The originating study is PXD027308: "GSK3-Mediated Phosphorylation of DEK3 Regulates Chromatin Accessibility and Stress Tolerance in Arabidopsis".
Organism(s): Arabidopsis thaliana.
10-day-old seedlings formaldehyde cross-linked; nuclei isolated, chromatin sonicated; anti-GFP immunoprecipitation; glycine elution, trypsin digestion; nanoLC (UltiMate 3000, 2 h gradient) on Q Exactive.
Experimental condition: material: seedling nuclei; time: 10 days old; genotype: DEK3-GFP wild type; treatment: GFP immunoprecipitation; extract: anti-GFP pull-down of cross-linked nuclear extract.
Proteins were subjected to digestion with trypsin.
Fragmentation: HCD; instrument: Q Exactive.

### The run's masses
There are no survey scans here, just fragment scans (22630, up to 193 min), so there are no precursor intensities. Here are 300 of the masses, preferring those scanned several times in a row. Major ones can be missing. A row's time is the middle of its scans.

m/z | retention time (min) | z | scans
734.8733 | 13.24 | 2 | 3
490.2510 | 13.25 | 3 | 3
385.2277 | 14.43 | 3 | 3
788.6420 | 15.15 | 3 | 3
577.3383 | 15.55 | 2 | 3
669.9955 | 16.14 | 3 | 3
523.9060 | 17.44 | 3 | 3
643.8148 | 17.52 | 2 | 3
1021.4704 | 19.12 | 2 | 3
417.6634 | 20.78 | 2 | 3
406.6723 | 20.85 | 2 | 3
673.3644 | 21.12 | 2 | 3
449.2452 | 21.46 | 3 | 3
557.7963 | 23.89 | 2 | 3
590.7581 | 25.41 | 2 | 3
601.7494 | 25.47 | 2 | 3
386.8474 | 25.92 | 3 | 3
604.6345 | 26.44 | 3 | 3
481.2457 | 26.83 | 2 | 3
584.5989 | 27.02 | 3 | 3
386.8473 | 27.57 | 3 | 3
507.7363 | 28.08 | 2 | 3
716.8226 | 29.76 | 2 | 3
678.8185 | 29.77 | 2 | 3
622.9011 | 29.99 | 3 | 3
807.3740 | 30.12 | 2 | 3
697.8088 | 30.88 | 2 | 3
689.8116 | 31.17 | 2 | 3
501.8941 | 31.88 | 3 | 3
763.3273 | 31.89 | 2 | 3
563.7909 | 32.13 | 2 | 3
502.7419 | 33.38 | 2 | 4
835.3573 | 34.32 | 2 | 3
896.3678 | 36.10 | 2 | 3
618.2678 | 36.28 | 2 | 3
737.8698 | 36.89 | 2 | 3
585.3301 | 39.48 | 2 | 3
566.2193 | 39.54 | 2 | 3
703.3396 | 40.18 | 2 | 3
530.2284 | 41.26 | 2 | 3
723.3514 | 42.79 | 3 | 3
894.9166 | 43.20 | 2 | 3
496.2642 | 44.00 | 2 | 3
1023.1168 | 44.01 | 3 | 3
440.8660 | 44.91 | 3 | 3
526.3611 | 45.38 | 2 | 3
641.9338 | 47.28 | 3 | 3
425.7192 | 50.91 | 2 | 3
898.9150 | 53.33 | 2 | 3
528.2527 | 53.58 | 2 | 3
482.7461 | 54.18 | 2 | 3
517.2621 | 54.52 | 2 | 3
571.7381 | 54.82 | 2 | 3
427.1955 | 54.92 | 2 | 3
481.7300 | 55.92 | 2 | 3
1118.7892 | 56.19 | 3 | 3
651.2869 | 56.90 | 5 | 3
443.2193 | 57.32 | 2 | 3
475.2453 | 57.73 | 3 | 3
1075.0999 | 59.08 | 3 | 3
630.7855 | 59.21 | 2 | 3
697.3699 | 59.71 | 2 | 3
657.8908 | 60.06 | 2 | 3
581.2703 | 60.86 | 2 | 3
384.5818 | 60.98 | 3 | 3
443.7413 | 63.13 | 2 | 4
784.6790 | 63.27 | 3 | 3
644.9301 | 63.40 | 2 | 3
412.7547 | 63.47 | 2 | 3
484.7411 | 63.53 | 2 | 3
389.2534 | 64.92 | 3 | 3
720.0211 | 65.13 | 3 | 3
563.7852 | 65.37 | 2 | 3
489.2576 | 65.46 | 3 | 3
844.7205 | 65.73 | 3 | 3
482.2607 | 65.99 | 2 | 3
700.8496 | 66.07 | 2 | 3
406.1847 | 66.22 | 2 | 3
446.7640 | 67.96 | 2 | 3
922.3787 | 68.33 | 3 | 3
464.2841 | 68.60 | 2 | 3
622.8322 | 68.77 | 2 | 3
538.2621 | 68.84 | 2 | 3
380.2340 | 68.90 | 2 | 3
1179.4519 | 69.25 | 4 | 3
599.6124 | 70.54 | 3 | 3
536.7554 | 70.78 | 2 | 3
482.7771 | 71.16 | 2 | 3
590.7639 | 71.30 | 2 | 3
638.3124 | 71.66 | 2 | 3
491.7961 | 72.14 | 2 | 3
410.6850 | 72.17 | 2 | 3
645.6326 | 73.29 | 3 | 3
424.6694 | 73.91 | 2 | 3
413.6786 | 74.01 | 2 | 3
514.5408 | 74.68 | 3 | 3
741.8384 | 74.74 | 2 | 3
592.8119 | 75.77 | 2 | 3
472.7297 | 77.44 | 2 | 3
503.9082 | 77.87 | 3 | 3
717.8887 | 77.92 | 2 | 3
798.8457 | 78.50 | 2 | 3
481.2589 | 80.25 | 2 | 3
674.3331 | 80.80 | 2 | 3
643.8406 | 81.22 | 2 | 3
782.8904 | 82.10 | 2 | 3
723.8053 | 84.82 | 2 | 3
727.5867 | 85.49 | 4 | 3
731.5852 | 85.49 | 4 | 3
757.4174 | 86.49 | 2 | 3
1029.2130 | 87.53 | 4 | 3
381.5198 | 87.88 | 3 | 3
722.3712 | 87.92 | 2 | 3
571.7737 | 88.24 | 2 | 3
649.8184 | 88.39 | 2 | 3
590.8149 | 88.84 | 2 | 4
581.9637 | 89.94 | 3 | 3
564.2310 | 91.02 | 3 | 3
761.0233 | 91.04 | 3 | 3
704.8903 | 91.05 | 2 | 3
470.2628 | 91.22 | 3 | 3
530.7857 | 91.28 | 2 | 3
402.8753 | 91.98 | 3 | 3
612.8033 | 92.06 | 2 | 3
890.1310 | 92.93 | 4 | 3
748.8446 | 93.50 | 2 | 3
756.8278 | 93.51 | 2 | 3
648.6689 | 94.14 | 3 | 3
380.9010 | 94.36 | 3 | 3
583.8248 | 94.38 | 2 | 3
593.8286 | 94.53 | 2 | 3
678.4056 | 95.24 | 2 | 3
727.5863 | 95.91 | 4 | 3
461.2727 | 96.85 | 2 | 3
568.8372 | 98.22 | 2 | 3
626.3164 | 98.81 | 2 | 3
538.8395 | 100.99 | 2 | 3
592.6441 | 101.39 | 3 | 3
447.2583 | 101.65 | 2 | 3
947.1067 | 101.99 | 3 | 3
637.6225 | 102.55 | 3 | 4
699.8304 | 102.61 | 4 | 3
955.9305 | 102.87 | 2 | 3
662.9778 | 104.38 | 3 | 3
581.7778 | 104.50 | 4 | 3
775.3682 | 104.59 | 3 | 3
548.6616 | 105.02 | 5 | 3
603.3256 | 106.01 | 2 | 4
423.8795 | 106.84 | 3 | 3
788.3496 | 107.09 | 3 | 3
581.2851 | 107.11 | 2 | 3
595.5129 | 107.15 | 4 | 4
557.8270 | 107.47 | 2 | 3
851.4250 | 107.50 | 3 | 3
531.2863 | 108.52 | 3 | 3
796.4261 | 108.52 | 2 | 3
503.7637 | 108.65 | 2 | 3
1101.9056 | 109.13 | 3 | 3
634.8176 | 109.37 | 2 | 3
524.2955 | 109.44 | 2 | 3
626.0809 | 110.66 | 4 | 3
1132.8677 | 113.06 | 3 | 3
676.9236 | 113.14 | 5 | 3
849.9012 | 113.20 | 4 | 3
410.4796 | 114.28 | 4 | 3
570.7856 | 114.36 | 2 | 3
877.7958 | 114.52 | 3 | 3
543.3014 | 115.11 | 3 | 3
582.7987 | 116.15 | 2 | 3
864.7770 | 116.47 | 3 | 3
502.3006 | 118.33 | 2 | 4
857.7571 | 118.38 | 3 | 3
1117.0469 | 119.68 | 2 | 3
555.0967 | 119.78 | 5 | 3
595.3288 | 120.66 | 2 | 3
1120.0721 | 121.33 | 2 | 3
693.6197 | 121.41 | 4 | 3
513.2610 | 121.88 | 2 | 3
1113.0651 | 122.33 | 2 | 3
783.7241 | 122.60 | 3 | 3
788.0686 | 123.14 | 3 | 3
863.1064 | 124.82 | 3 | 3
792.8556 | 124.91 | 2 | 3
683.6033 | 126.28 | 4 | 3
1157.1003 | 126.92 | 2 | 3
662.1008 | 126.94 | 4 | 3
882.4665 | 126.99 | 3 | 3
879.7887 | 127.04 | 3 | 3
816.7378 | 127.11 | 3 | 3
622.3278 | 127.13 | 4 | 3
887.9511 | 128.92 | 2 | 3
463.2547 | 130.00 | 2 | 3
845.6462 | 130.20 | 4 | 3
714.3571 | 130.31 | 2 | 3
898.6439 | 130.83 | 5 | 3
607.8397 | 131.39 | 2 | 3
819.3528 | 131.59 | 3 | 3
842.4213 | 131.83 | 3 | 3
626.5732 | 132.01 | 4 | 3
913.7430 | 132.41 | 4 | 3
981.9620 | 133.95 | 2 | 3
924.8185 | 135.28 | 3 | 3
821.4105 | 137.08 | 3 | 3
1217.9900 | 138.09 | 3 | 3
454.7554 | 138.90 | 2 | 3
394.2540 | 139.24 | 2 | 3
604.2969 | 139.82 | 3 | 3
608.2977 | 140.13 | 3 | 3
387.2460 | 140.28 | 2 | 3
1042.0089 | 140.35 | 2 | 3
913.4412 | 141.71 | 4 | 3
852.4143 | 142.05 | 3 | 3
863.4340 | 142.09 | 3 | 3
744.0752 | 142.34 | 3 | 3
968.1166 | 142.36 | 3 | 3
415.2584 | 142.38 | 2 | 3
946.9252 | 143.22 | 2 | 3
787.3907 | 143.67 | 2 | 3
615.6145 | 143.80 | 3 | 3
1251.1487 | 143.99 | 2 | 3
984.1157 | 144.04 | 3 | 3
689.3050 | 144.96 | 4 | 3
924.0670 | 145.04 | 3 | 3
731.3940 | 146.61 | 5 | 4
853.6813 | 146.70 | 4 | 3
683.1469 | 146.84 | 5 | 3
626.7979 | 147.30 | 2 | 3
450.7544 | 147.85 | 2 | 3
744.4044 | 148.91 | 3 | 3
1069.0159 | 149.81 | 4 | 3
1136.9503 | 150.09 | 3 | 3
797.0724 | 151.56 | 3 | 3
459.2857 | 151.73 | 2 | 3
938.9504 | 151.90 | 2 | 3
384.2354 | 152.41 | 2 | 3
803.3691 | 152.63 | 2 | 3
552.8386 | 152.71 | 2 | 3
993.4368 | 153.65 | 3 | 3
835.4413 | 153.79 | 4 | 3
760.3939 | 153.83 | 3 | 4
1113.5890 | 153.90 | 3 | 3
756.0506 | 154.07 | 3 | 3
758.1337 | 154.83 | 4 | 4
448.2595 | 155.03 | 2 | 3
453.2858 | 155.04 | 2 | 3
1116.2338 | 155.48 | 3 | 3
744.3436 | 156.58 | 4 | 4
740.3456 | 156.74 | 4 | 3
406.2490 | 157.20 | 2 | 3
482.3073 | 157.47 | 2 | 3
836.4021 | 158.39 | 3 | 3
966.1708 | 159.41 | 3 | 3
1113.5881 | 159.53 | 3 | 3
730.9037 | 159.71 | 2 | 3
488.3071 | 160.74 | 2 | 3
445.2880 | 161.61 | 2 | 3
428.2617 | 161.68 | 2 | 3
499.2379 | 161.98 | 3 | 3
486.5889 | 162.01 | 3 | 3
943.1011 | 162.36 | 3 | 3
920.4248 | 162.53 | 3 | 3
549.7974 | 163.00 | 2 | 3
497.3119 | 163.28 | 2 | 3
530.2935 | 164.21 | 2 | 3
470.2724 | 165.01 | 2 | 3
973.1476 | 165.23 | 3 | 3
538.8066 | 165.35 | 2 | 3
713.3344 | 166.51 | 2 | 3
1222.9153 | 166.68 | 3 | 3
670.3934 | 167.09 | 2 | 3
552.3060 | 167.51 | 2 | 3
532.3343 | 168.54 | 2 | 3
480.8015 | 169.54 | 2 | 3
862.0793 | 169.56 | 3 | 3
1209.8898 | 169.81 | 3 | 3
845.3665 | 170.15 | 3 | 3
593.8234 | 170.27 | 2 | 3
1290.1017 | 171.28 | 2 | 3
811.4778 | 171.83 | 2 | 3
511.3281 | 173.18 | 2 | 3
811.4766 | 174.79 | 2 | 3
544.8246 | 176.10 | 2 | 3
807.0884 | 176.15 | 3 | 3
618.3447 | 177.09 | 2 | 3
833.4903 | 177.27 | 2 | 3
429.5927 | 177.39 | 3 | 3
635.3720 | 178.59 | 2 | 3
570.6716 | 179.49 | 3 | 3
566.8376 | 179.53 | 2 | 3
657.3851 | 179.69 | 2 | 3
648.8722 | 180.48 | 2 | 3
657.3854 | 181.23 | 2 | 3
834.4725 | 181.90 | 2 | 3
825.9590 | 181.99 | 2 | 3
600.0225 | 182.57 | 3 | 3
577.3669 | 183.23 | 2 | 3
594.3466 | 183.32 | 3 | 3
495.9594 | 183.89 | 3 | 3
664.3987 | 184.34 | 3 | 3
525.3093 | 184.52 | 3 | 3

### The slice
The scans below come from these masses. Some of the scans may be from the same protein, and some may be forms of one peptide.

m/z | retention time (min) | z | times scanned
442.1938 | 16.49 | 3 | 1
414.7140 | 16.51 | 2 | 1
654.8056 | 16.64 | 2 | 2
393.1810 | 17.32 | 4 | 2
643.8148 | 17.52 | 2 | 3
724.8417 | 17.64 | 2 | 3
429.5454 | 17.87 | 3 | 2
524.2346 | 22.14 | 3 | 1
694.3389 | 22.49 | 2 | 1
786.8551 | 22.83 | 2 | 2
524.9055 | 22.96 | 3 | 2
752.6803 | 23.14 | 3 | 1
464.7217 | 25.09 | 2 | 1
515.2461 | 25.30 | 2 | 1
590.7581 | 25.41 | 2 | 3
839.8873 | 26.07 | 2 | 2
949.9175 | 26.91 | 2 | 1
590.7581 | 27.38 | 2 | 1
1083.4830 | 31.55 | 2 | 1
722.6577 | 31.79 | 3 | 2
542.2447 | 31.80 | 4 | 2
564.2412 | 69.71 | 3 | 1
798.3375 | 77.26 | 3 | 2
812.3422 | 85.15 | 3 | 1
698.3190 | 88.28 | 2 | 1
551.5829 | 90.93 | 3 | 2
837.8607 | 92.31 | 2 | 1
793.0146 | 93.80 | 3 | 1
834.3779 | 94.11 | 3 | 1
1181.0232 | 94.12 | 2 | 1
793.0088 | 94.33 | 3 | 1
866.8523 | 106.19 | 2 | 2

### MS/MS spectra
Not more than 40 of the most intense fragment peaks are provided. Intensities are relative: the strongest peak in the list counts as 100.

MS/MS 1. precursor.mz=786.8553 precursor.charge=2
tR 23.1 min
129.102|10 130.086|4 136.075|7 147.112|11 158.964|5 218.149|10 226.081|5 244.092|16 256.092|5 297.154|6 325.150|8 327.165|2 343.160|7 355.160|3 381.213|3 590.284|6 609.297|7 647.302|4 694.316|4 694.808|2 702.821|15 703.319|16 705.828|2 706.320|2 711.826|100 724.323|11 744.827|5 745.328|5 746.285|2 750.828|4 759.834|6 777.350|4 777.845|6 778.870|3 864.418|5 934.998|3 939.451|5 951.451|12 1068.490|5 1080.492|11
Fragment matches: 147.11 y1, 218.15 y2, 381.21 y3, 609.30 y5, 724.32 y6, 244.09 b2, 343.16 b3, 129.10 y1-18, 130.09 y1-17, 226.08 b2-18, 325.15 b3-18, 777.85 precursor-18(2+), 136.08 immonium Y
Peptide call: ENVESK[Hex]DNNYAK
Assignment confidence: moderate

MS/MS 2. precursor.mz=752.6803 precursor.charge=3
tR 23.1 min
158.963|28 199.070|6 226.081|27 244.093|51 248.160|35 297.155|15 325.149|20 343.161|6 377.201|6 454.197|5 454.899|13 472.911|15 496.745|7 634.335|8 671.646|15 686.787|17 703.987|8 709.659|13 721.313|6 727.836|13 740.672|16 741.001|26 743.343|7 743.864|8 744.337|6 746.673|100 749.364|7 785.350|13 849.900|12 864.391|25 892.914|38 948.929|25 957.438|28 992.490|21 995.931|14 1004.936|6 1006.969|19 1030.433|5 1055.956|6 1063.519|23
Fragment matches: 248.16 y2, 377.20 y3, 634.34 y5, 749.36 y6, 864.39 y7, 992.49 y8, 496.75 y8(2+), 1063.52 y9, 727.84 y12(2+), 785.35 y13(2+), 892.91 y15(2+), 957.44 y16(2+), 1006.97 y17(2+), 671.65 y17(3+), 709.66 y18(3+), 244.09 b2, 343.16 b3, 1030.43 b9, 1004.94 b17(2+), 948.93 y16-17(2+), 226.08 b2-18, 325.15 b3-18, 454.20 b4-18, 995.93 b17-18(2+), 746.67 precursor-18(3+)
Peptide call: ENVESKDNNYAKDDEKETK
Assignment confidence: very high

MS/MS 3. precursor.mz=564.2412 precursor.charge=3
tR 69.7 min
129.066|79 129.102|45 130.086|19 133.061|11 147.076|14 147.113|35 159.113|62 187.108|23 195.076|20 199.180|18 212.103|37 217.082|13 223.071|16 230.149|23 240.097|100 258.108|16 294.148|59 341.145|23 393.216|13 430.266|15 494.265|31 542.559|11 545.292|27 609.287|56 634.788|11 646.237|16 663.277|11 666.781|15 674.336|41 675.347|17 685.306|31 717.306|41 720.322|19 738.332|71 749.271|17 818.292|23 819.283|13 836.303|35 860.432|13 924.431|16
Fragment matches: none made
Peptide call: unidentified

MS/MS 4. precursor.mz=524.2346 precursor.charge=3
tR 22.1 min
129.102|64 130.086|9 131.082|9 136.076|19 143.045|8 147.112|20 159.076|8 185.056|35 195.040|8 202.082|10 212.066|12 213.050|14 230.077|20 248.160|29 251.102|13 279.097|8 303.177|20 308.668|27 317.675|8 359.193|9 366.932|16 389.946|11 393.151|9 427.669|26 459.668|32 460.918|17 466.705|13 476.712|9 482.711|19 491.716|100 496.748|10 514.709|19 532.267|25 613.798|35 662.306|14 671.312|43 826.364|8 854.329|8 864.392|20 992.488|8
Relative to scan 2, this peptide measures about 685.34 Da lighter. Shared peaks include scan 2's y2, y7, y8 and y8(2+).
Fragment matches: 147.11 y1, 248.16 y2, 317.68 y5(2+), 864.39 y7, 992.49 y8, 496.75 y8(2+), 532.27 y9(2+), 613.80 y10(2+), 671.31 y11(2+), 230.08 b2, 129.10 y1-18, 130.09 y1-17, 359.19 y3-18, 308.67 y5-18(2+), 662.31 y11-18(2+), 212.07 b2-18, 213.05 b2-17, 202.08 a2, 251.10 internal N[Deamidated]Y-28, 279.10 internal N[Deamidated]Y, 136.08 immonium Y
Peptide call: DNN[Deamidated]YAKDDEKETK
Assignment confidence: very high

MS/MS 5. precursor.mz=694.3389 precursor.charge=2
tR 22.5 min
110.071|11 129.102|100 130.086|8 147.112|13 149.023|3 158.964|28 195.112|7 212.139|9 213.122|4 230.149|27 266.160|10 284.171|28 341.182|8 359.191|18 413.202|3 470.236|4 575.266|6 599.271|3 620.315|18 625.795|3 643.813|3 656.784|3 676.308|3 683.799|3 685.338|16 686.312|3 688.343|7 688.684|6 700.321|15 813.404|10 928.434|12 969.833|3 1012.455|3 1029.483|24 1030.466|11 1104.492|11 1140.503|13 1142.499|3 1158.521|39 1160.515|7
Fragment matches: 147.11 y1, 284.17 y2, 470.24 y4, 599.27 y5, 700.32 y6, 813.40 y7, 928.43 y8, 1029.48 y9, 1158.52 y10, 643.81 y11(2+), 230.15 b2, 359.19 b3, 575.27 b5, 688.34 b6, 1104.49 b10, 129.10 y1-18, 130.09 y1-17, 266.16 y2-18, 1012.46 y9-17, 1140.50 y10-18, 212.14 b2-18, 213.12 b2-17, 341.18 b3-18, 685.34 precursor-18(2+), 110.07 immonium H
Peptide call: TKETDITEADHK
Assignment confidence: very high

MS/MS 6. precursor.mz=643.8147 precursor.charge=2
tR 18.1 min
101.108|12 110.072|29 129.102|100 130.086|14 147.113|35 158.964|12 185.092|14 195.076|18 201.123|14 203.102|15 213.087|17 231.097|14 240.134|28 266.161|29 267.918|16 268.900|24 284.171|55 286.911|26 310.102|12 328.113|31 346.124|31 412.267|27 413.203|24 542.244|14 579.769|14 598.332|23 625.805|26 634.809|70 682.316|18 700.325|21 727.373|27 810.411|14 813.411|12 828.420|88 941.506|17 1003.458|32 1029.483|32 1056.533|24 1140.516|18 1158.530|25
Fragment matches: 147.11 y1, 412.27 y3, 598.33 y5, 727.37 y6, 828.42 y7, 941.51 y8, 1056.53 y9, 231.10 b2, 346.12 b3, 1140.52 b10, 129.10 y1-18, 130.09 y1-17, 810.41 y7-18, 213.09 b2-18, 328.11 b3-18, 542.24 b5-18, 203.10 a2, 634.81 precursor-18(2+), 266.16 internal HK, 101.11 immonium K, 110.07 immonium H
Peptide call: ETDITEADHKK
Assignment confidence: high

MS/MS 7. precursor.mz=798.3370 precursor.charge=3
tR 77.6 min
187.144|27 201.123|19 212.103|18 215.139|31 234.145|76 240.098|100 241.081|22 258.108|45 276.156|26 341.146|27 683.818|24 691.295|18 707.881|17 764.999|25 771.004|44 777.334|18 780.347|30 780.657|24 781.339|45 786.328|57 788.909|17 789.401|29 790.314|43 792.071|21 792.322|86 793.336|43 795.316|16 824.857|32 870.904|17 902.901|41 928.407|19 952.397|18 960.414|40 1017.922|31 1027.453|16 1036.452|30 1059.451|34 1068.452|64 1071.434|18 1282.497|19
Fragment matches: 234.15 y2, 781.34 y13(2+), 824.86 y14(2+), 902.90 y16(2+), 960.41 y17(2+), 1017.92 y18(2+), 1068.45 y19(2+), 258.11 b2, 870.90 y16-64(2+), 1036.45 y19-64(2+), 1059.45 y19-18(2+), 240.10 b2-18, 241.08 b2-17, 341.15 b3-18, 1071.43 b19-18(2+), 201.12 internal TV
Peptide call: EQTDDGVSVEDTVM[Oxidation]KENVESK + a calcium ion in place of two protons (+37.947 Da) (site open)
Assignment confidence: low

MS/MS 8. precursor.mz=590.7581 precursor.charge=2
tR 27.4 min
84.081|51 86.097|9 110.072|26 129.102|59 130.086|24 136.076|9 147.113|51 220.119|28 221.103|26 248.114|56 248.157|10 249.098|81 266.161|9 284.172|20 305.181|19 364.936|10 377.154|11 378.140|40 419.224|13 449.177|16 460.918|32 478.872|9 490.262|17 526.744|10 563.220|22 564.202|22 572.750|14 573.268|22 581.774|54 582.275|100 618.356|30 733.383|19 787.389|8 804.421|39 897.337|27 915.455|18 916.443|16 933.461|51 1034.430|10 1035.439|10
Fragment matches: 147.11 y1, 284.17 y2, 897.34 b8, 129.10 y1-18, 130.09 y1-17, 266.16 y2-18, 1034.43 y9-17, 84.08 immonium K-17, 86.10 immonium L/I, 110.07 immonium H, 1035.44 y9-17 M+1
Peptide call: ETDITEADHK, carrying a sodium ion in place of a proton (+21.982 Da) at an undetermined site
Assignment confidence: very low

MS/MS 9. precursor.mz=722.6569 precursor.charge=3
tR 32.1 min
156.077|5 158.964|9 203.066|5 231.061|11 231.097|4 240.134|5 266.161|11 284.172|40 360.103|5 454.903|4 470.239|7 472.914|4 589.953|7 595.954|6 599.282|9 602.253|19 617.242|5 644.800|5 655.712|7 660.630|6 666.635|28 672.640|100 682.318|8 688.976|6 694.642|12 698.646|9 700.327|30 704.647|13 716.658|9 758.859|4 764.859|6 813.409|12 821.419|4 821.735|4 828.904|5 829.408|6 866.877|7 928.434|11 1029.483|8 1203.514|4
Fragment matches: 284.17 y2, 470.24 y4, 599.28 y5, 700.33 y6, 813.41 y7, 928.43 y8, 1029.48 y9, 231.06 b2, 360.10 b3, 617.24 b5, 266.16 y2-18, 682.32 y6-18, 203.07 a2, 716.66 precursor-18(3+)
Peptide call: DDEKETK[Hex]ETDITEADHK
Assignment confidence: low
Other contenders: DDEK[Hex]ETKETDITEADHK, low

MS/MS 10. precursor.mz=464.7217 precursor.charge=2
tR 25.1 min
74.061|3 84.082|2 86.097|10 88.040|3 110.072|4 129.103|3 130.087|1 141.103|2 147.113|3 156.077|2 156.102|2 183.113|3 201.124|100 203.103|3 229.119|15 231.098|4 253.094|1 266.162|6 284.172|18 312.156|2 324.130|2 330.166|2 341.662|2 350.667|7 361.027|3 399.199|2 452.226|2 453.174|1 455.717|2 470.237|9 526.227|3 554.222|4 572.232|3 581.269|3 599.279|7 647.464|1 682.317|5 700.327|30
Relative to scan 5, this peptide measures about 459.23 Da lighter. The peaks in common include that scan's y1, y2, y4, y5 and y6.
Fragment matches: 147.11 y1, 284.17 y2, 399.20 y3, 470.24 y4, 599.28 y5, 700.33 y6, 350.67 y6(2+), 229.12 b2, 330.17 b3, 129.10 y1-18, 130.09 y1-17, 266.16 y2-18, 452.23 y4-18, 581.27 y5-18, 682.32 y6-18, 341.66 y6-18(2+), 312.16 b3-18, 88.04 a1, 201.12 a2, 455.72 precursor-18(2+), 203.10 internal TE-28, 231.10 internal TE, 253.09 internal DH, 324.13 internal ADH, 453.17 internal EADH, 74.06 immonium T, 84.08 immonium K-17, 86.10 immonium L/I, 110.07 immonium H
Peptide call: DITEADHK
Assignment confidence: very high

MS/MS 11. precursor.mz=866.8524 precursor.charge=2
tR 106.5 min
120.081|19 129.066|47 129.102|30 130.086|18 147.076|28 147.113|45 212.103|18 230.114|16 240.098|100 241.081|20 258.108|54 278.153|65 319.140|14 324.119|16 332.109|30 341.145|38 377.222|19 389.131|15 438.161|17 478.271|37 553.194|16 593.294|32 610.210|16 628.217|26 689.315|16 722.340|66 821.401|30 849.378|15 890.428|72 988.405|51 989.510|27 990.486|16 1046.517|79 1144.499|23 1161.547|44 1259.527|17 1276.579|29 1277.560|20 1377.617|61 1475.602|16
Fragment matches: 147.11 y1, 278.15 y2, 377.22 y3, 478.27 y4, 593.29 y5, 722.34 y6, 821.40 y7, 988.41 y8, 1144.50 y10, 1259.53 y11, 1475.60 y13, 258.11 b2, 129.10 y1-18, 130.09 y1-17, 890.43 y8-98, 989.51 y9-98, 1046.52 y10-98, 1161.55 y11-98, 1276.58 y12-98, 1377.62 y13-98, 689.32 y13-98(2+), 240.10 b2-18, 241.08 b2-17, 341.15 b3-18, 628.22 b6-18, 230.11 a2, 332.11 internal TDD, 389.13 internal TDDG
Peptide call: EQTDDGVS[Phospho]VEDTVMK
Assignment confidence: very high

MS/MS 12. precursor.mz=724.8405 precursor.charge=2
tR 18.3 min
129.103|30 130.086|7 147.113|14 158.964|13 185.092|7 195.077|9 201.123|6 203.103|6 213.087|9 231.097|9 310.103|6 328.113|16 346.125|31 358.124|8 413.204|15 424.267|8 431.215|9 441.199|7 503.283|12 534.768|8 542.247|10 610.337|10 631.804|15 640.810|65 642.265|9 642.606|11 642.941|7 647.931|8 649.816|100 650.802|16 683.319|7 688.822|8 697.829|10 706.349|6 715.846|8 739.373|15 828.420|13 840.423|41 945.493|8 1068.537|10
Fragment matches: 147.11 y1, 231.10 b2, 346.13 b3, 129.10 y1-18, 130.09 y1-17, 213.09 b2-18, 328.11 b3-18, 441.20 b4-18, 542.25 b5-18, 203.10 a2, 715.85 precursor-18(2+)
Peptide call: ETDITEADHK[Hex]K
Assignment confidence: very low

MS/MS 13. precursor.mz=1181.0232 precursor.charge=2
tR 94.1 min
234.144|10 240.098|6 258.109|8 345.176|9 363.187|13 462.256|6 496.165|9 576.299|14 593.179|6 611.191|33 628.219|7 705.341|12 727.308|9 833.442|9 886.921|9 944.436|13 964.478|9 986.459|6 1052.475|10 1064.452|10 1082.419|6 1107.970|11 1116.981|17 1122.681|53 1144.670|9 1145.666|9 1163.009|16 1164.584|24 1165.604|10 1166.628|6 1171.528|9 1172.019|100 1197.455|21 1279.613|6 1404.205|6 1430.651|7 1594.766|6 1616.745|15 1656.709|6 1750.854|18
Fragment matches: 234.14 y2, 363.19 y3, 462.26 y4, 576.30 y5, 705.34 y6, 833.44 y7, 964.48 y8, 1164.58 y10, 1279.61 y11, 1594.77 y14, 1750.85 y16, 1052.48 y19(2+), 258.11 b2, 496.17 b4, 611.19 b5, 1082.42 b10, 1197.46 b11, 1656.71 b15, 1064.45 b19(2+), 1107.97 b20(2+), 345.18 y3-18, 240.10 b2-18, 593.18 b5-18, 1172.02 precursor-18(2+)
Peptide call: EQTDDGVSVEDTVMKENVESK, carrying a sodium ion in place of a proton (+21.982 Da) at an undetermined site
Assignment confidence: high

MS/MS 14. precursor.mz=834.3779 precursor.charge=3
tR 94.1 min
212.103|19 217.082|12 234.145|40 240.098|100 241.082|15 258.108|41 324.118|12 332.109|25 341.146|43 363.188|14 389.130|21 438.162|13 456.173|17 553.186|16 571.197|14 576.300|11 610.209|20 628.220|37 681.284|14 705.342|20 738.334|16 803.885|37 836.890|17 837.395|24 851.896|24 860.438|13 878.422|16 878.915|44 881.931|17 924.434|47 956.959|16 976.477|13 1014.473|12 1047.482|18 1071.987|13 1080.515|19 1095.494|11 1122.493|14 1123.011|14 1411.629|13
Fragment matches: none made
Peptide call: not identified

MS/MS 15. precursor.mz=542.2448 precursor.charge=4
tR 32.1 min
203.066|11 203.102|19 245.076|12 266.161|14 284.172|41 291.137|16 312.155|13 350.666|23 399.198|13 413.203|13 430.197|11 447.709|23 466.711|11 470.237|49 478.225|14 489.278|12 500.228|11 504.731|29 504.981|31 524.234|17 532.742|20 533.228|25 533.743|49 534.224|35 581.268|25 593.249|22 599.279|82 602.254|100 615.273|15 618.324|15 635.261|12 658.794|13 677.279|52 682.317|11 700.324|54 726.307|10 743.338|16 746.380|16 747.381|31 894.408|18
Fragment matches: 284.17 y2, 399.20 y3, 470.24 y4, 599.28 y5, 700.32 y6, 350.67 y6(2+), 677.28 b10(2+), 266.16 y2-18, 581.27 y5-18, 291.14 y5-18(2+), 682.32 y6-18, 203.07 a2, 245.08 internal DE
Peptide call: DDEK[Hex]ETKETDITEADHK
Assignment confidence: very low
Other contenders: DDEKETK[Hex]ETDITEADHK, very low

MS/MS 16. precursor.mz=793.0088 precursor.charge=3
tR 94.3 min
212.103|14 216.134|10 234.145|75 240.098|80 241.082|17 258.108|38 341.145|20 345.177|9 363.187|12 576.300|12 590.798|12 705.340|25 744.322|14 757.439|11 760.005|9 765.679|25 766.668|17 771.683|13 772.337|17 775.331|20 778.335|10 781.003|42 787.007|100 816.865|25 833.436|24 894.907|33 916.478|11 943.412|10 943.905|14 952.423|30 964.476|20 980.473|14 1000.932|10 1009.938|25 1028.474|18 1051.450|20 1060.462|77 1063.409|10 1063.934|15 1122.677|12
Relative to scan 13, this peptide measures about 15.97 Da heavier. The peaks in common include scan 13's b2, y2, y3, y5, y6, y7 and y8. Shifted by that mass, divided by the ion's charge: scan 13's y19(2+) to 1060.46.
Fragment matches: 234.15 y2, 363.19 y3, 576.30 y5, 705.34 y6, 833.44 y7, 964.48 y8, 816.87 y14(2+), 894.91 y16(2+), 952.42 y17(2+), 1009.94 y18(2+), 1060.46 y19(2+), 258.11 b2, 216.13 y2-18, 345.18 y3-18, 943.41 y17-18(2+), 943.91 y17-17(2+), 1000.93 y18-18(2+), 1051.45 y19-18(2+), 240.10 b2-18, 241.08 b2-17, 341.15 b3-18, 1063.93 b19-17(2+), 787.01 precursor-18(3+)
Peptide call: EQTDDGVSVEDTVMKENVESK with a potassium ion in place of a proton (+37.956 Da) (unlocalised)
Assignment confidence: high

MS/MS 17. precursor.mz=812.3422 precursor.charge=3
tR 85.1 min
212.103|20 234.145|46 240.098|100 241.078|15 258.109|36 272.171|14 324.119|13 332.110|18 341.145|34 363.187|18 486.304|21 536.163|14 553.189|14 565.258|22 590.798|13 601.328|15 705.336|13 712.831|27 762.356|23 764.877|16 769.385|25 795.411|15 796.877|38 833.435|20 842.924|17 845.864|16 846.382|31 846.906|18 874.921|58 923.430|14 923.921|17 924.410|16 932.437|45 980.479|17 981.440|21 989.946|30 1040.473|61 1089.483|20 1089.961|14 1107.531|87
Relative to scan 16, this peptide measures about 58.00 Da heavier. The peaks in common include scan 16's b2, y2, y3, y6 and y7. Shifted by that mass, divided by the ion's charge: scan 16's y14(2+) to 845.86.
Fragment matches: 234.15 y2, 363.19 y3, 705.34 y6, 833.44 y7, 980.48 y8, 590.80 y10(2+), 712.83 y12(2+), 845.86 y14(2+), 258.11 b2, 796.88 y14-98(2+), 874.92 y16-98(2+), 932.44 y17-98(2+), 989.95 y18-98(2+), 1040.47 y19-98(2+), 240.10 b2-18, 241.08 b2-17, 341.15 b3-18, 332.11 internal TDD
Peptide call: EQTDDGVS[Phospho]VEDTVM[Oxidation]KENVESK
Assignment confidence: very high

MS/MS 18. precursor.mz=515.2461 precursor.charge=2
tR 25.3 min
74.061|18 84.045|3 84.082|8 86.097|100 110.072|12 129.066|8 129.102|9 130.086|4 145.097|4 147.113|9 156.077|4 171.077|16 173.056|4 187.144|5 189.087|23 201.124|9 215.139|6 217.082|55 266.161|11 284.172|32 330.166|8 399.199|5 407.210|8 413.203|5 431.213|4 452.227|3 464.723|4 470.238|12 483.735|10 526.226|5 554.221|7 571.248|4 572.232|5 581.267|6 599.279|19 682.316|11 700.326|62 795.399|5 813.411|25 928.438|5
Against scan 10, the neutral mass is about 101.05 Da heavier. The peaks in common include scan 10's y1, y2, y3, y4, y5 and y6. Moved by the same mass: that scan's b2 to 330.17 (b3 here), b3 to 431.21 (b4 here).
Fragment matches: 147.11 y1, 284.17 y2, 399.20 y3, 470.24 y4, 599.28 y5, 700.33 y6, 813.41 y7, 407.21 y7(2+), 928.44 y8, 464.72 y8(2+), 217.08 b2, 330.17 b3, 431.21 b4, 129.10 y1-18, 130.09 y1-17, 266.16 y2-18, 452.23 y4-18, 581.27 y5-18, 682.32 y6-18, 795.40 y7-18, 413.20 b4-18, 74.06 a1, 189.09 a2, 187.14 internal IT-28, 215.14 internal IT, 84.05 immonium E-18, 84.08 immonium K-17, 86.10 immonium L/I, 110.07 immonium H
Peptide call: TDITEADHK
Assignment confidence: very high

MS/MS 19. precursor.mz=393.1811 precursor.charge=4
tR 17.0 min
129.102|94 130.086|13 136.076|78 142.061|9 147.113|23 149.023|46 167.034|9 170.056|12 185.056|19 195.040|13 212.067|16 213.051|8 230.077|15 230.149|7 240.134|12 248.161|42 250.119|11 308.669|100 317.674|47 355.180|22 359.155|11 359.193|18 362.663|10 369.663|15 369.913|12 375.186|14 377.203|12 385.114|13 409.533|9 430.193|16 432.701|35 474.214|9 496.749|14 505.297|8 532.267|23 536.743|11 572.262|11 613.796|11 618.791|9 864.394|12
Against scan 4, this peptide measures about 0.99 Da lighter. Shared peaks include that scan's b2, y1, y2, y5(2+), y7, y8(2+), y9(2+) and y10(2+).
Fragment matches: 147.11 y1, 248.16 y2, 377.20 y3, 505.30 y4, 317.67 y5(2+), 375.19 y6(2+), 864.39 y7, 432.70 y7(2+), 496.75 y8(2+), 532.27 y9(2+), 355.18 y9(3+), 613.80 y10(2+), 409.53 y10(3+), 230.08 b2, 129.10 y1-18, 130.09 y1-17, 230.15 y2-18, 359.19 y3-18, 308.67 y5-18(2+), 212.07 b2-18, 213.05 b2-17, 359.16 internal KDD, 430.19 internal AKDD, 136.08 immonium Y
Peptide call: DNNYAKDDEKETK
Assignment confidence: very high

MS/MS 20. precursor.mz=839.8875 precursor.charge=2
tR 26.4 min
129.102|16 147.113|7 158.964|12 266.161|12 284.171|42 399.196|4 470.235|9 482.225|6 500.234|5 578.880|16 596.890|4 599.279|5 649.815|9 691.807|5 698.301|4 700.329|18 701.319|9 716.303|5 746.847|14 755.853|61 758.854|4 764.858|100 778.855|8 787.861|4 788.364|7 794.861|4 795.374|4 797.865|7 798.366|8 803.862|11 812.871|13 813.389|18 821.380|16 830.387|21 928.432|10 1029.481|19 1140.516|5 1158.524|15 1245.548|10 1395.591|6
Against scan 5, this peptide measures about 291.10 Da heavier. Recurring here: that scan's y1, y2, y4, y5, y6, y8, y9 and y10. Shifted by that mass: that scan's b10 to 1395.59 (b11 here).
Fragment matches: 147.11 y1, 284.17 y2, 399.20 y3, 470.24 y4, 599.28 y5, 700.33 y6, 928.43 y8, 1029.48 y9, 1158.52 y10, 1395.59 b11, 698.30 b11(2+), 129.10 y1-18, 266.16 y2-18, 1140.52 y10-18
Peptide call: ETK[Hex]ETDITEADHK
Assignment confidence: moderate

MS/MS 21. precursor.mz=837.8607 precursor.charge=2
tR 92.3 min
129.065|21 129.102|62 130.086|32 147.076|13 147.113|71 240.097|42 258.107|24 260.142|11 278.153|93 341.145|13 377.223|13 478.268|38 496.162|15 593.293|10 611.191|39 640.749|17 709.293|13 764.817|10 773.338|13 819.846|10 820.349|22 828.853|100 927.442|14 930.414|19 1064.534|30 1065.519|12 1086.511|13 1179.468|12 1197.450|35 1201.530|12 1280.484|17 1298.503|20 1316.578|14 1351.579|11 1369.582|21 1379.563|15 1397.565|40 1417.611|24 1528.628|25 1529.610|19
Relative to scan 13, the neutral mass is about 686.33 Da lighter. Recurring here: that scan's b2, b5 and b11. Shifted by that mass: that scan's y7 to 147.11 (y1 here), y8 to 278.15 (y2 here), y10 to 478.27 (y4 here), y11 to 593.29 (y5 here), y16 to 1064.53 (y10 here).
Fragment matches: 147.11 y1, 278.15 y2, 377.22 y3, 478.27 y4, 593.29 y5, 1064.53 y10, 1201.53 y11, 1316.58 y12, 1417.61 y13, 773.34 y14(2+), 258.11 b2, 611.19 b5, 1197.45 b11, 1298.50 b12, 1397.57 b13, 129.10 y1-18, 130.09 y1-17, 260.14 y2-18, 764.82 y14-17(2+), 240.10 b2-18, 341.15 b3-18, 1280.48 b12-18, 1379.56 b13-18, 828.85 precursor-18(2+)
Peptide call: EQTDDGVSVEDTVMK and a sodium ion in place of a proton (+21.982 Da), position not fixed by the fragments
Assignment confidence: high

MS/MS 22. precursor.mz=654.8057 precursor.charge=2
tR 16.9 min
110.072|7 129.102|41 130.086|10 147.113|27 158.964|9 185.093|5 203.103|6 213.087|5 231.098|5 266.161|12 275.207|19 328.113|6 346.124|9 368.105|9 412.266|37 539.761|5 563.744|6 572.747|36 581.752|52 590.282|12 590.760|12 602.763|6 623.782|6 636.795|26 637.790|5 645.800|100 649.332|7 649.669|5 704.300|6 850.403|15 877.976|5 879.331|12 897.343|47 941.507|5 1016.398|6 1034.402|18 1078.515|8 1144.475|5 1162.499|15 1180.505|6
Against scan 6, this peptide measures about 21.98 Da heavier. Shared peaks include scan 6's b2, b3, y1 and y3. Shifted by that mass: scan 6's b10 to 1162.50, y7 to 850.40, y9 to 1078.52.
Fragment matches: 147.11 y1, 275.21 y2, 412.27 y3, 850.40 y7, 1078.52 y9, 539.76 y9(2+), 590.28 y10(2+), 231.10 b2, 346.12 b3, 897.34 b8, 1034.40 b9, 1162.50 b10, 581.75 b10(2+), 129.10 y1-18, 130.09 y1-17, 213.09 b2-18, 328.11 b3-18, 879.33 b8-18, 1016.40 b9-18, 572.75 b10-18(2+), 203.10 a2, 645.80 precursor-18(2+), 266.16 internal HK, 110.07 immonium H
Peptide call: ETDITEADHKK with a sodium ion in place of a proton (+21.982 Da) (unlocalised)
Assignment confidence: high

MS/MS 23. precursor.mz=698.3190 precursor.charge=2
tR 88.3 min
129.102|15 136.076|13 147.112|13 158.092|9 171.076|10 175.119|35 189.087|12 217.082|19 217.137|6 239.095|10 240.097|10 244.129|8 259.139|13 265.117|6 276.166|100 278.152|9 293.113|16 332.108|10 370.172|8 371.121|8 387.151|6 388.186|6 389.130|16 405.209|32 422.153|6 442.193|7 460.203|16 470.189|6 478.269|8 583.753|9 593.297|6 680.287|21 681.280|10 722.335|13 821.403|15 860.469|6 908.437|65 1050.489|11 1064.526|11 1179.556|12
Against scan 21, the neutral mass is about 279.08 Da lighter. The peaks in common include scan 21's y1, y2, y4, y5 and y10. Moved by the same mass: that scan's b5 to 332.11 (b3 here).
Fragment matches: 147.11 y1, 278.15 y2, 478.27 y4, 593.30 y5, 722.34 y6, 821.40 y7, 908.44 y8, 1064.53 y10, 1179.56 y11, 217.08 b2, 332.11 b3, 389.13 b4, 129.10 y1-18, 371.12 b4-18, 470.19 b5-18, 189.09 a2, 244.13 internal GVS, 387.15 internal DDGV
Peptide call: TDDGVSVEDTVMK
Assignment confidence: very high

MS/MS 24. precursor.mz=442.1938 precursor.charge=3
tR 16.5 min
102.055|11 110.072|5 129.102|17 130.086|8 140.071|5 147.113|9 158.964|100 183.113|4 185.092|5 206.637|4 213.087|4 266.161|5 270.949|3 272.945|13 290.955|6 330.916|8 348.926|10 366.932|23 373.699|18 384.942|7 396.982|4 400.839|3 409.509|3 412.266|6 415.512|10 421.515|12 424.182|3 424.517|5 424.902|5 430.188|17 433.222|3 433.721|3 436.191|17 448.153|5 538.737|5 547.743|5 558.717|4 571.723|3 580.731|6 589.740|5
Fragment matches: none made
Peptide call: unassigned

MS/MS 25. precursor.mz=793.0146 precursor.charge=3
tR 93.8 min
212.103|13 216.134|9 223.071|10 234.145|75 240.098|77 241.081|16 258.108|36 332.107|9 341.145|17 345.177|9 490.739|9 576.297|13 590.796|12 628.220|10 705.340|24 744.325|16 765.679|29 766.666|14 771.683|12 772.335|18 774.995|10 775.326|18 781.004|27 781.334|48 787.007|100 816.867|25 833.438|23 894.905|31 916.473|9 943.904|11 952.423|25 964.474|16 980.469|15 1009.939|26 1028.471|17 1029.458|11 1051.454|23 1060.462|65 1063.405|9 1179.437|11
Relative to scan 13, this peptide measures about 15.99 Da heavier. Recurring here: that scan's b2, y2, y5, y6 and y7. Moved by the same mass, divided by the ion's charge: scan 13's y8 to 980.47, y19(2+) to 1060.46.
Fragment matches: 234.15 y2, 576.30 y5, 705.34 y6, 833.44 y7, 980.47 y8, 490.74 y8(2+), 590.80 y10(2+), 816.87 y14(2+), 894.91 y16(2+), 952.42 y17(2+), 1009.94 y18(2+), 1060.46 y19(2+), 258.11 b2, 216.13 y2-18, 345.18 y3-18, 916.47 y8-64, 943.90 y17-17(2+), 1028.47 y19-64(2+), 1051.45 y19-18(2+), 240.10 b2-18, 241.08 b2-17, 341.15 b3-18, 628.22 b6-18, 1179.44 b11-18, 771.68 precursor-64(3+), 787.01 precursor-18(3+), 332.11 internal TDD
Peptide call: EQTDDGVSVEDTVM[Oxidation]KENVESK + a sodium ion in place of a proton (+21.982 Da) (site open)
Assignment confidence: high

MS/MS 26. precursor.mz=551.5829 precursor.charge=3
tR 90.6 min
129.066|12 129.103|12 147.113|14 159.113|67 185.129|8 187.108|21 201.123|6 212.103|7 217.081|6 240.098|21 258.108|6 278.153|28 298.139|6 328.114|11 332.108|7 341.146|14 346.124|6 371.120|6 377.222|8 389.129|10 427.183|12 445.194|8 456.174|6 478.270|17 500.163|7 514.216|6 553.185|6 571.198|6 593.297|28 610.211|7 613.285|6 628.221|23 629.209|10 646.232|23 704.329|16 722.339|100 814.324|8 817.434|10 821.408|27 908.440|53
Relative to scan 21, this peptide measures about 21.98 Da lighter. Recurring here: that scan's b2, y1, y2, y3, y4 and y5.
Fragment matches: 147.11 y1, 278.15 y2, 377.22 y3, 478.27 y4, 593.30 y5, 722.34 y6, 821.41 y7, 908.44 y8, 258.11 b2, 646.23 b6, 129.10 y1-18, 704.33 y6-18, 240.10 b2-18, 341.15 b3-18, 456.17 b4-18, 571.20 b5-18, 628.22 b6-18, 629.21 b6-17, 814.32 b8-18, 159.11 internal VS-28, 187.11 internal VS, 201.12 internal TV, 217.08 internal TD, 328.11 internal EDT-18, 332.11 internal TDD, 346.12 internal EDT, 389.13 internal TDDG, 445.19 internal VEDT
Peptide call: EQTDDGVSVEDTVMK
Assignment confidence: very high

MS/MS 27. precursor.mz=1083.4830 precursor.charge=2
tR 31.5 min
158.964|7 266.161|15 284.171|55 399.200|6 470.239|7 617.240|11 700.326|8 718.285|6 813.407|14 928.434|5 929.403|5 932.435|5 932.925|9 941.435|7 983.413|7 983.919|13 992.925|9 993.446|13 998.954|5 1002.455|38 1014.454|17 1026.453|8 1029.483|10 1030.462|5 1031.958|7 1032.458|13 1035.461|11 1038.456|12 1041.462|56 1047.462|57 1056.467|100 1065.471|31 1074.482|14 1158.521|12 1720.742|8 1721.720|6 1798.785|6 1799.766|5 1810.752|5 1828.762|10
Fragment matches: none made
Peptide call: unidentified

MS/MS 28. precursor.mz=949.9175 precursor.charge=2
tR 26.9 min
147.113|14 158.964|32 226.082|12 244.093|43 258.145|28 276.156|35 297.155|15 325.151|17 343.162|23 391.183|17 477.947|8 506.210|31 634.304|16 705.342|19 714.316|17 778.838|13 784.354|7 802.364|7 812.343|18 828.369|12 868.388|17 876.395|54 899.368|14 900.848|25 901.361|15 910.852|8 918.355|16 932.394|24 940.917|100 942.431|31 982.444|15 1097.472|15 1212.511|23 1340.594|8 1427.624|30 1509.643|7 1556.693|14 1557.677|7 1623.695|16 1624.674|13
Against scan 2, this peptide measures about 357.20 Da lighter. Recurring here: that scan's b2 and b3. Shifted by that mass, divided by the ion's charge: that scan's y15(2+) to 714.32 (y12(2+) here), y16(2+) to 778.84 (y13(2+) here), y17(2+) to 828.37 (y14(2+) here).
Fragment matches: 147.11 y1, 276.16 y2, 391.18 y3, 506.21 y4, 634.30 y5, 705.34 y6, 982.44 y8, 1097.47 y9, 1212.51 y10, 1340.59 y11, 1427.62 y12, 714.32 y12(2+), 1556.69 y13, 778.84 y13(2+), 828.37 y14(2+), 244.09 b2, 343.16 b3, 802.36 b7, 1623.70 b14, 812.34 b14(2+), 258.15 y2-18, 876.40 y15-18(2+), 226.08 b2-18, 325.15 b3-18, 784.35 b7-18, 899.37 b8-18, 940.92 precursor-18(2+)
Peptide call: ENVESKDN[Deamidated]NYAKDDEK
Assignment confidence: very high

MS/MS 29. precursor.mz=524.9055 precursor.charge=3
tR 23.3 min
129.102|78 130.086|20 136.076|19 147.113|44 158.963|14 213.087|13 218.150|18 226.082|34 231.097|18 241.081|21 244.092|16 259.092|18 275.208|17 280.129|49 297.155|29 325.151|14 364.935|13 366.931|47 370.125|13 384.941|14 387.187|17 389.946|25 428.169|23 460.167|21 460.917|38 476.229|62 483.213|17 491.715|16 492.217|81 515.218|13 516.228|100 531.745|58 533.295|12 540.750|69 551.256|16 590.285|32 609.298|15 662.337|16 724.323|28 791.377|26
Compared with scan 28, the neutral mass is about 326.13 Da lighter. Shared peaks include that scan's b2 and y1. Moved by the same mass, divided by the ion's charge: that scan's y12(2+) to 551.26 (y8(2+) here).
Fragment matches: 147.11 y1, 218.15 y2, 609.30 y5, 724.32 y6, 551.26 y8(2+), 244.09 b2, 129.10 y1-18, 130.09 y1-17, 226.08 b2-18, 325.15 b3-18, 136.08 immonium Y
Peptide call: ENVESK[Hex]DNNYAK
Assignment confidence: high

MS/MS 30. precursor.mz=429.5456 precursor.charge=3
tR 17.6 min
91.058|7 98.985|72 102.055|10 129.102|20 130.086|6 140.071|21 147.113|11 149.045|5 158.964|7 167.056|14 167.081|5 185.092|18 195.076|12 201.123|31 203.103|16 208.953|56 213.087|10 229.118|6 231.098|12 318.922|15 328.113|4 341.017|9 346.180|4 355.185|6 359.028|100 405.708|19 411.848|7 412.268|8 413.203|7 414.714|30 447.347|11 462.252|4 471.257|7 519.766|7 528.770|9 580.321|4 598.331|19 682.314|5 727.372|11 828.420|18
Same neutral mass as scan 6, in a different charge state and at about the same time. Shared peaks include that scan's b2, y1, y3, y5, y6 and y7.
Fragment matches: 147.11 y1, 412.27 y3, 598.33 y5, 727.37 y6, 828.42 y7, 414.71 y7(2+), 471.26 y8(2+), 528.77 y9(2+), 231.10 b2, 129.10 y1-18, 130.09 y1-17, 580.32 y5-18, 355.19 y6-18(2+), 405.71 y7-18(2+), 462.25 y8-18(2+), 519.77 y9-18(2+), 213.09 b2-18, 328.11 b3-18, 102.06 a1, 203.10 a2
Peptide call: ETDITEADHKK
Assignment confidence: very high

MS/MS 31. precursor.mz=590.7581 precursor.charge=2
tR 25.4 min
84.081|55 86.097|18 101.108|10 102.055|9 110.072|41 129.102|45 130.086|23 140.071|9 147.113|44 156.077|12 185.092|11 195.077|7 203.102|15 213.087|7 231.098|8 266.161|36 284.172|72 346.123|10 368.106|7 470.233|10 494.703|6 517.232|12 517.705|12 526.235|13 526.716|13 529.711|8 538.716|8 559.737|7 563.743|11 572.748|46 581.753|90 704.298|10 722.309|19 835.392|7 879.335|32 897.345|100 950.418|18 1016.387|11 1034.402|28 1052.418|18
Relative to scan 22, the neutral mass is about 128.10 Da lighter. The peaks in common include that scan's b2, b3, b8, b9 and y1. Moved by the same mass, divided by the ion's charge: that scan's b10(2+) to 517.71 (b9(2+) here), y3 to 284.17 (y2 here), y7 to 722.31 (y6 here), y9 to 950.42 (y8 here), y10(2+) to 526.24 (y9(2+) here).
Fragment matches: 147.11 y1, 284.17 y2, 470.23 y4, 722.31 y6, 835.39 y7, 950.42 y8, 526.24 y9(2+), 231.10 b2, 346.12 b3, 897.35 b8, 1034.40 b9, 517.71 b9(2+), 129.10 y1-18, 130.09 y1-17, 266.16 y2-18, 704.30 y6-18, 517.23 y9-18(2+), 213.09 b2-18, 879.34 b8-18, 1016.39 b9-18, 102.06 a1, 203.10 a2, 581.75 precursor-18(2+), 84.08 immonium K-17, 86.10 immonium L/I, 101.11 immonium K, 110.07 immonium H
Peptide call: ETDITEADHK + a sodium ion in place of a proton (+21.982 Da) (site open)
Assignment confidence: high

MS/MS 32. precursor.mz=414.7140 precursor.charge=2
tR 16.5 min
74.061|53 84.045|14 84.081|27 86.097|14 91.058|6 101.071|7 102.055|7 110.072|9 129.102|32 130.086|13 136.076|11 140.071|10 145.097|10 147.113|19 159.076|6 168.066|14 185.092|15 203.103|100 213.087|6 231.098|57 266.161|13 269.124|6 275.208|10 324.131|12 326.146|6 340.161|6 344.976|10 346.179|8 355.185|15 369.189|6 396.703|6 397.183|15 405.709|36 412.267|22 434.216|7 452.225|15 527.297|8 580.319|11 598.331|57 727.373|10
Against scan 6, the neutral mass is about 458.20 Da lighter. Shared peaks include scan 6's y1, y3, y5 and y6.
Fragment matches: 147.11 y1, 275.21 y2, 412.27 y3, 527.30 y4, 598.33 y5, 727.37 y6, 231.10 b2, 129.10 y1-18, 130.09 y1-17, 580.32 y5-18, 355.19 y6-18(2+), 213.09 b2-18, 74.06 a1, 203.10 a2, 405.71 precursor-18(2+), 266.16 internal HK, 324.13 internal ADH, 452.23 internal ADHK, 84.05 immonium E-18, 84.08 immonium K-17, 102.06 immonium E, 110.07 immonium H
Peptide call: TEADHKK
Assignment confidence: very high

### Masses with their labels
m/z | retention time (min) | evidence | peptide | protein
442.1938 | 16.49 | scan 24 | not assigned | -
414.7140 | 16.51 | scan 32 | TEADHKK | DEK3
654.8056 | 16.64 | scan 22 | ETDITEADHKK plus a sodium ion in place of a proton (+21.982 Da), site not determined | DEK3
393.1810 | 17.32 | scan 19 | DNNYAKDDEKETK | DEK3
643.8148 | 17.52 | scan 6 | ETDITEADHKK | DEK3
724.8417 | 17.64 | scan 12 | ETDITEADHK[Hex]K (only a guess) | DEK3, if the peptide is right
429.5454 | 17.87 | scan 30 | ETDITEADHKK | DEK3
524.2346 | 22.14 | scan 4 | DNN[Deamidated]YAKDDEKETK | DEK3
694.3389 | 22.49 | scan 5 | TKETDITEADHK | DEK3
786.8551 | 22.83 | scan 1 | ENVESK[Hex]DNNYAK (uncertain) | DEK3, if the peptide is right
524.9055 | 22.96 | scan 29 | ENVESK[Hex]DNNYAK | DEK3
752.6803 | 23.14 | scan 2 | ENVESKDNNYAKDDEKETK | DEK3
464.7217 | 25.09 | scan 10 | DITEADHK | DEK3
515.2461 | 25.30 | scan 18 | TDITEADHK | DEK3
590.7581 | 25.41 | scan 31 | ETDITEADHK, carrying a sodium ion in place of a proton (+21.982 Da) at an undetermined site | DEK3
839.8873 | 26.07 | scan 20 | ETK[Hex]ETDITEADHK (uncertain) | DEK3, if the peptide is right
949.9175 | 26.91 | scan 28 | ENVESKDN[Deamidated]NYAKDDEK | DEK3
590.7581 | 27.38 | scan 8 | ETDITEADHK and a sodium ion in place of a proton (+21.982 Da), position not fixed by the fragments (only a guess) | DEK3, if the peptide is right
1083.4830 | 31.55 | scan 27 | not assigned | -
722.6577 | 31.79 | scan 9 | DDEKETK[Hex]ETDITEADHK (site uncertain) | DEK3
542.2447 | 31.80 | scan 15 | DDEK[Hex]ETKETDITEADHK (only a guess) | DEK3, if the peptide is right
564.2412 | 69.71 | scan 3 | not assigned | -
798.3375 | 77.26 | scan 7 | EQTDDGVSVEDTVM[Oxidation]KENVESK and a calcium ion in place of two protons (+37.947 Da), position not fixed by the fragments (only a guess) | DEK3, if the peptide is right
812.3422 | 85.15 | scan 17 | EQTDDGVS[Phospho]VEDTVM[Oxidation]KENVESK | DEK3
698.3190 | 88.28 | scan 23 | TDDGVSVEDTVMK | DEK3
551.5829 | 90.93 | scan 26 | EQTDDGVSVEDTVMK | DEK3
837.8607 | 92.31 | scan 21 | EQTDDGVSVEDTVMK with a sodium ion in place of a proton (+21.982 Da); the site is not settled | DEK3
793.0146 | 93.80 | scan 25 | EQTDDGVSVEDTVM[Oxidation]KENVESK plus a sodium ion in place of a proton (+21.982 Da), site not determined | DEK3
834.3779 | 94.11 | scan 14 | not assigned | -
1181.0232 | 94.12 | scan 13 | EQTDDGVSVEDTVMKENVESK + a sodium ion in place of a proton (+21.982 Da) (site open) | DEK3
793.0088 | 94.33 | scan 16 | EQTDDGVSVEDTVMKENVESK with a potassium ion in place of a proton (+37.956 Da); the site is not settled | DEK3
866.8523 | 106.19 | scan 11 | EQTDDGVS[Phospho]VEDTVMK | DEK3

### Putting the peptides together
- Scans 2, 4, 5, 6, 9, 10, 11, 13, 16, 17, 18, 19, 21, 22, 23, 25, 26, 28, 29, 30, 31 and 32: 14 peptides of DEK domain-containing chromatin-associated protein 3 (DEK3, Q9SUA1). These scans cover residues 113-157 of its 763 residues. Scans 1, 7, 8, 12, 15 and 20 may belong here too.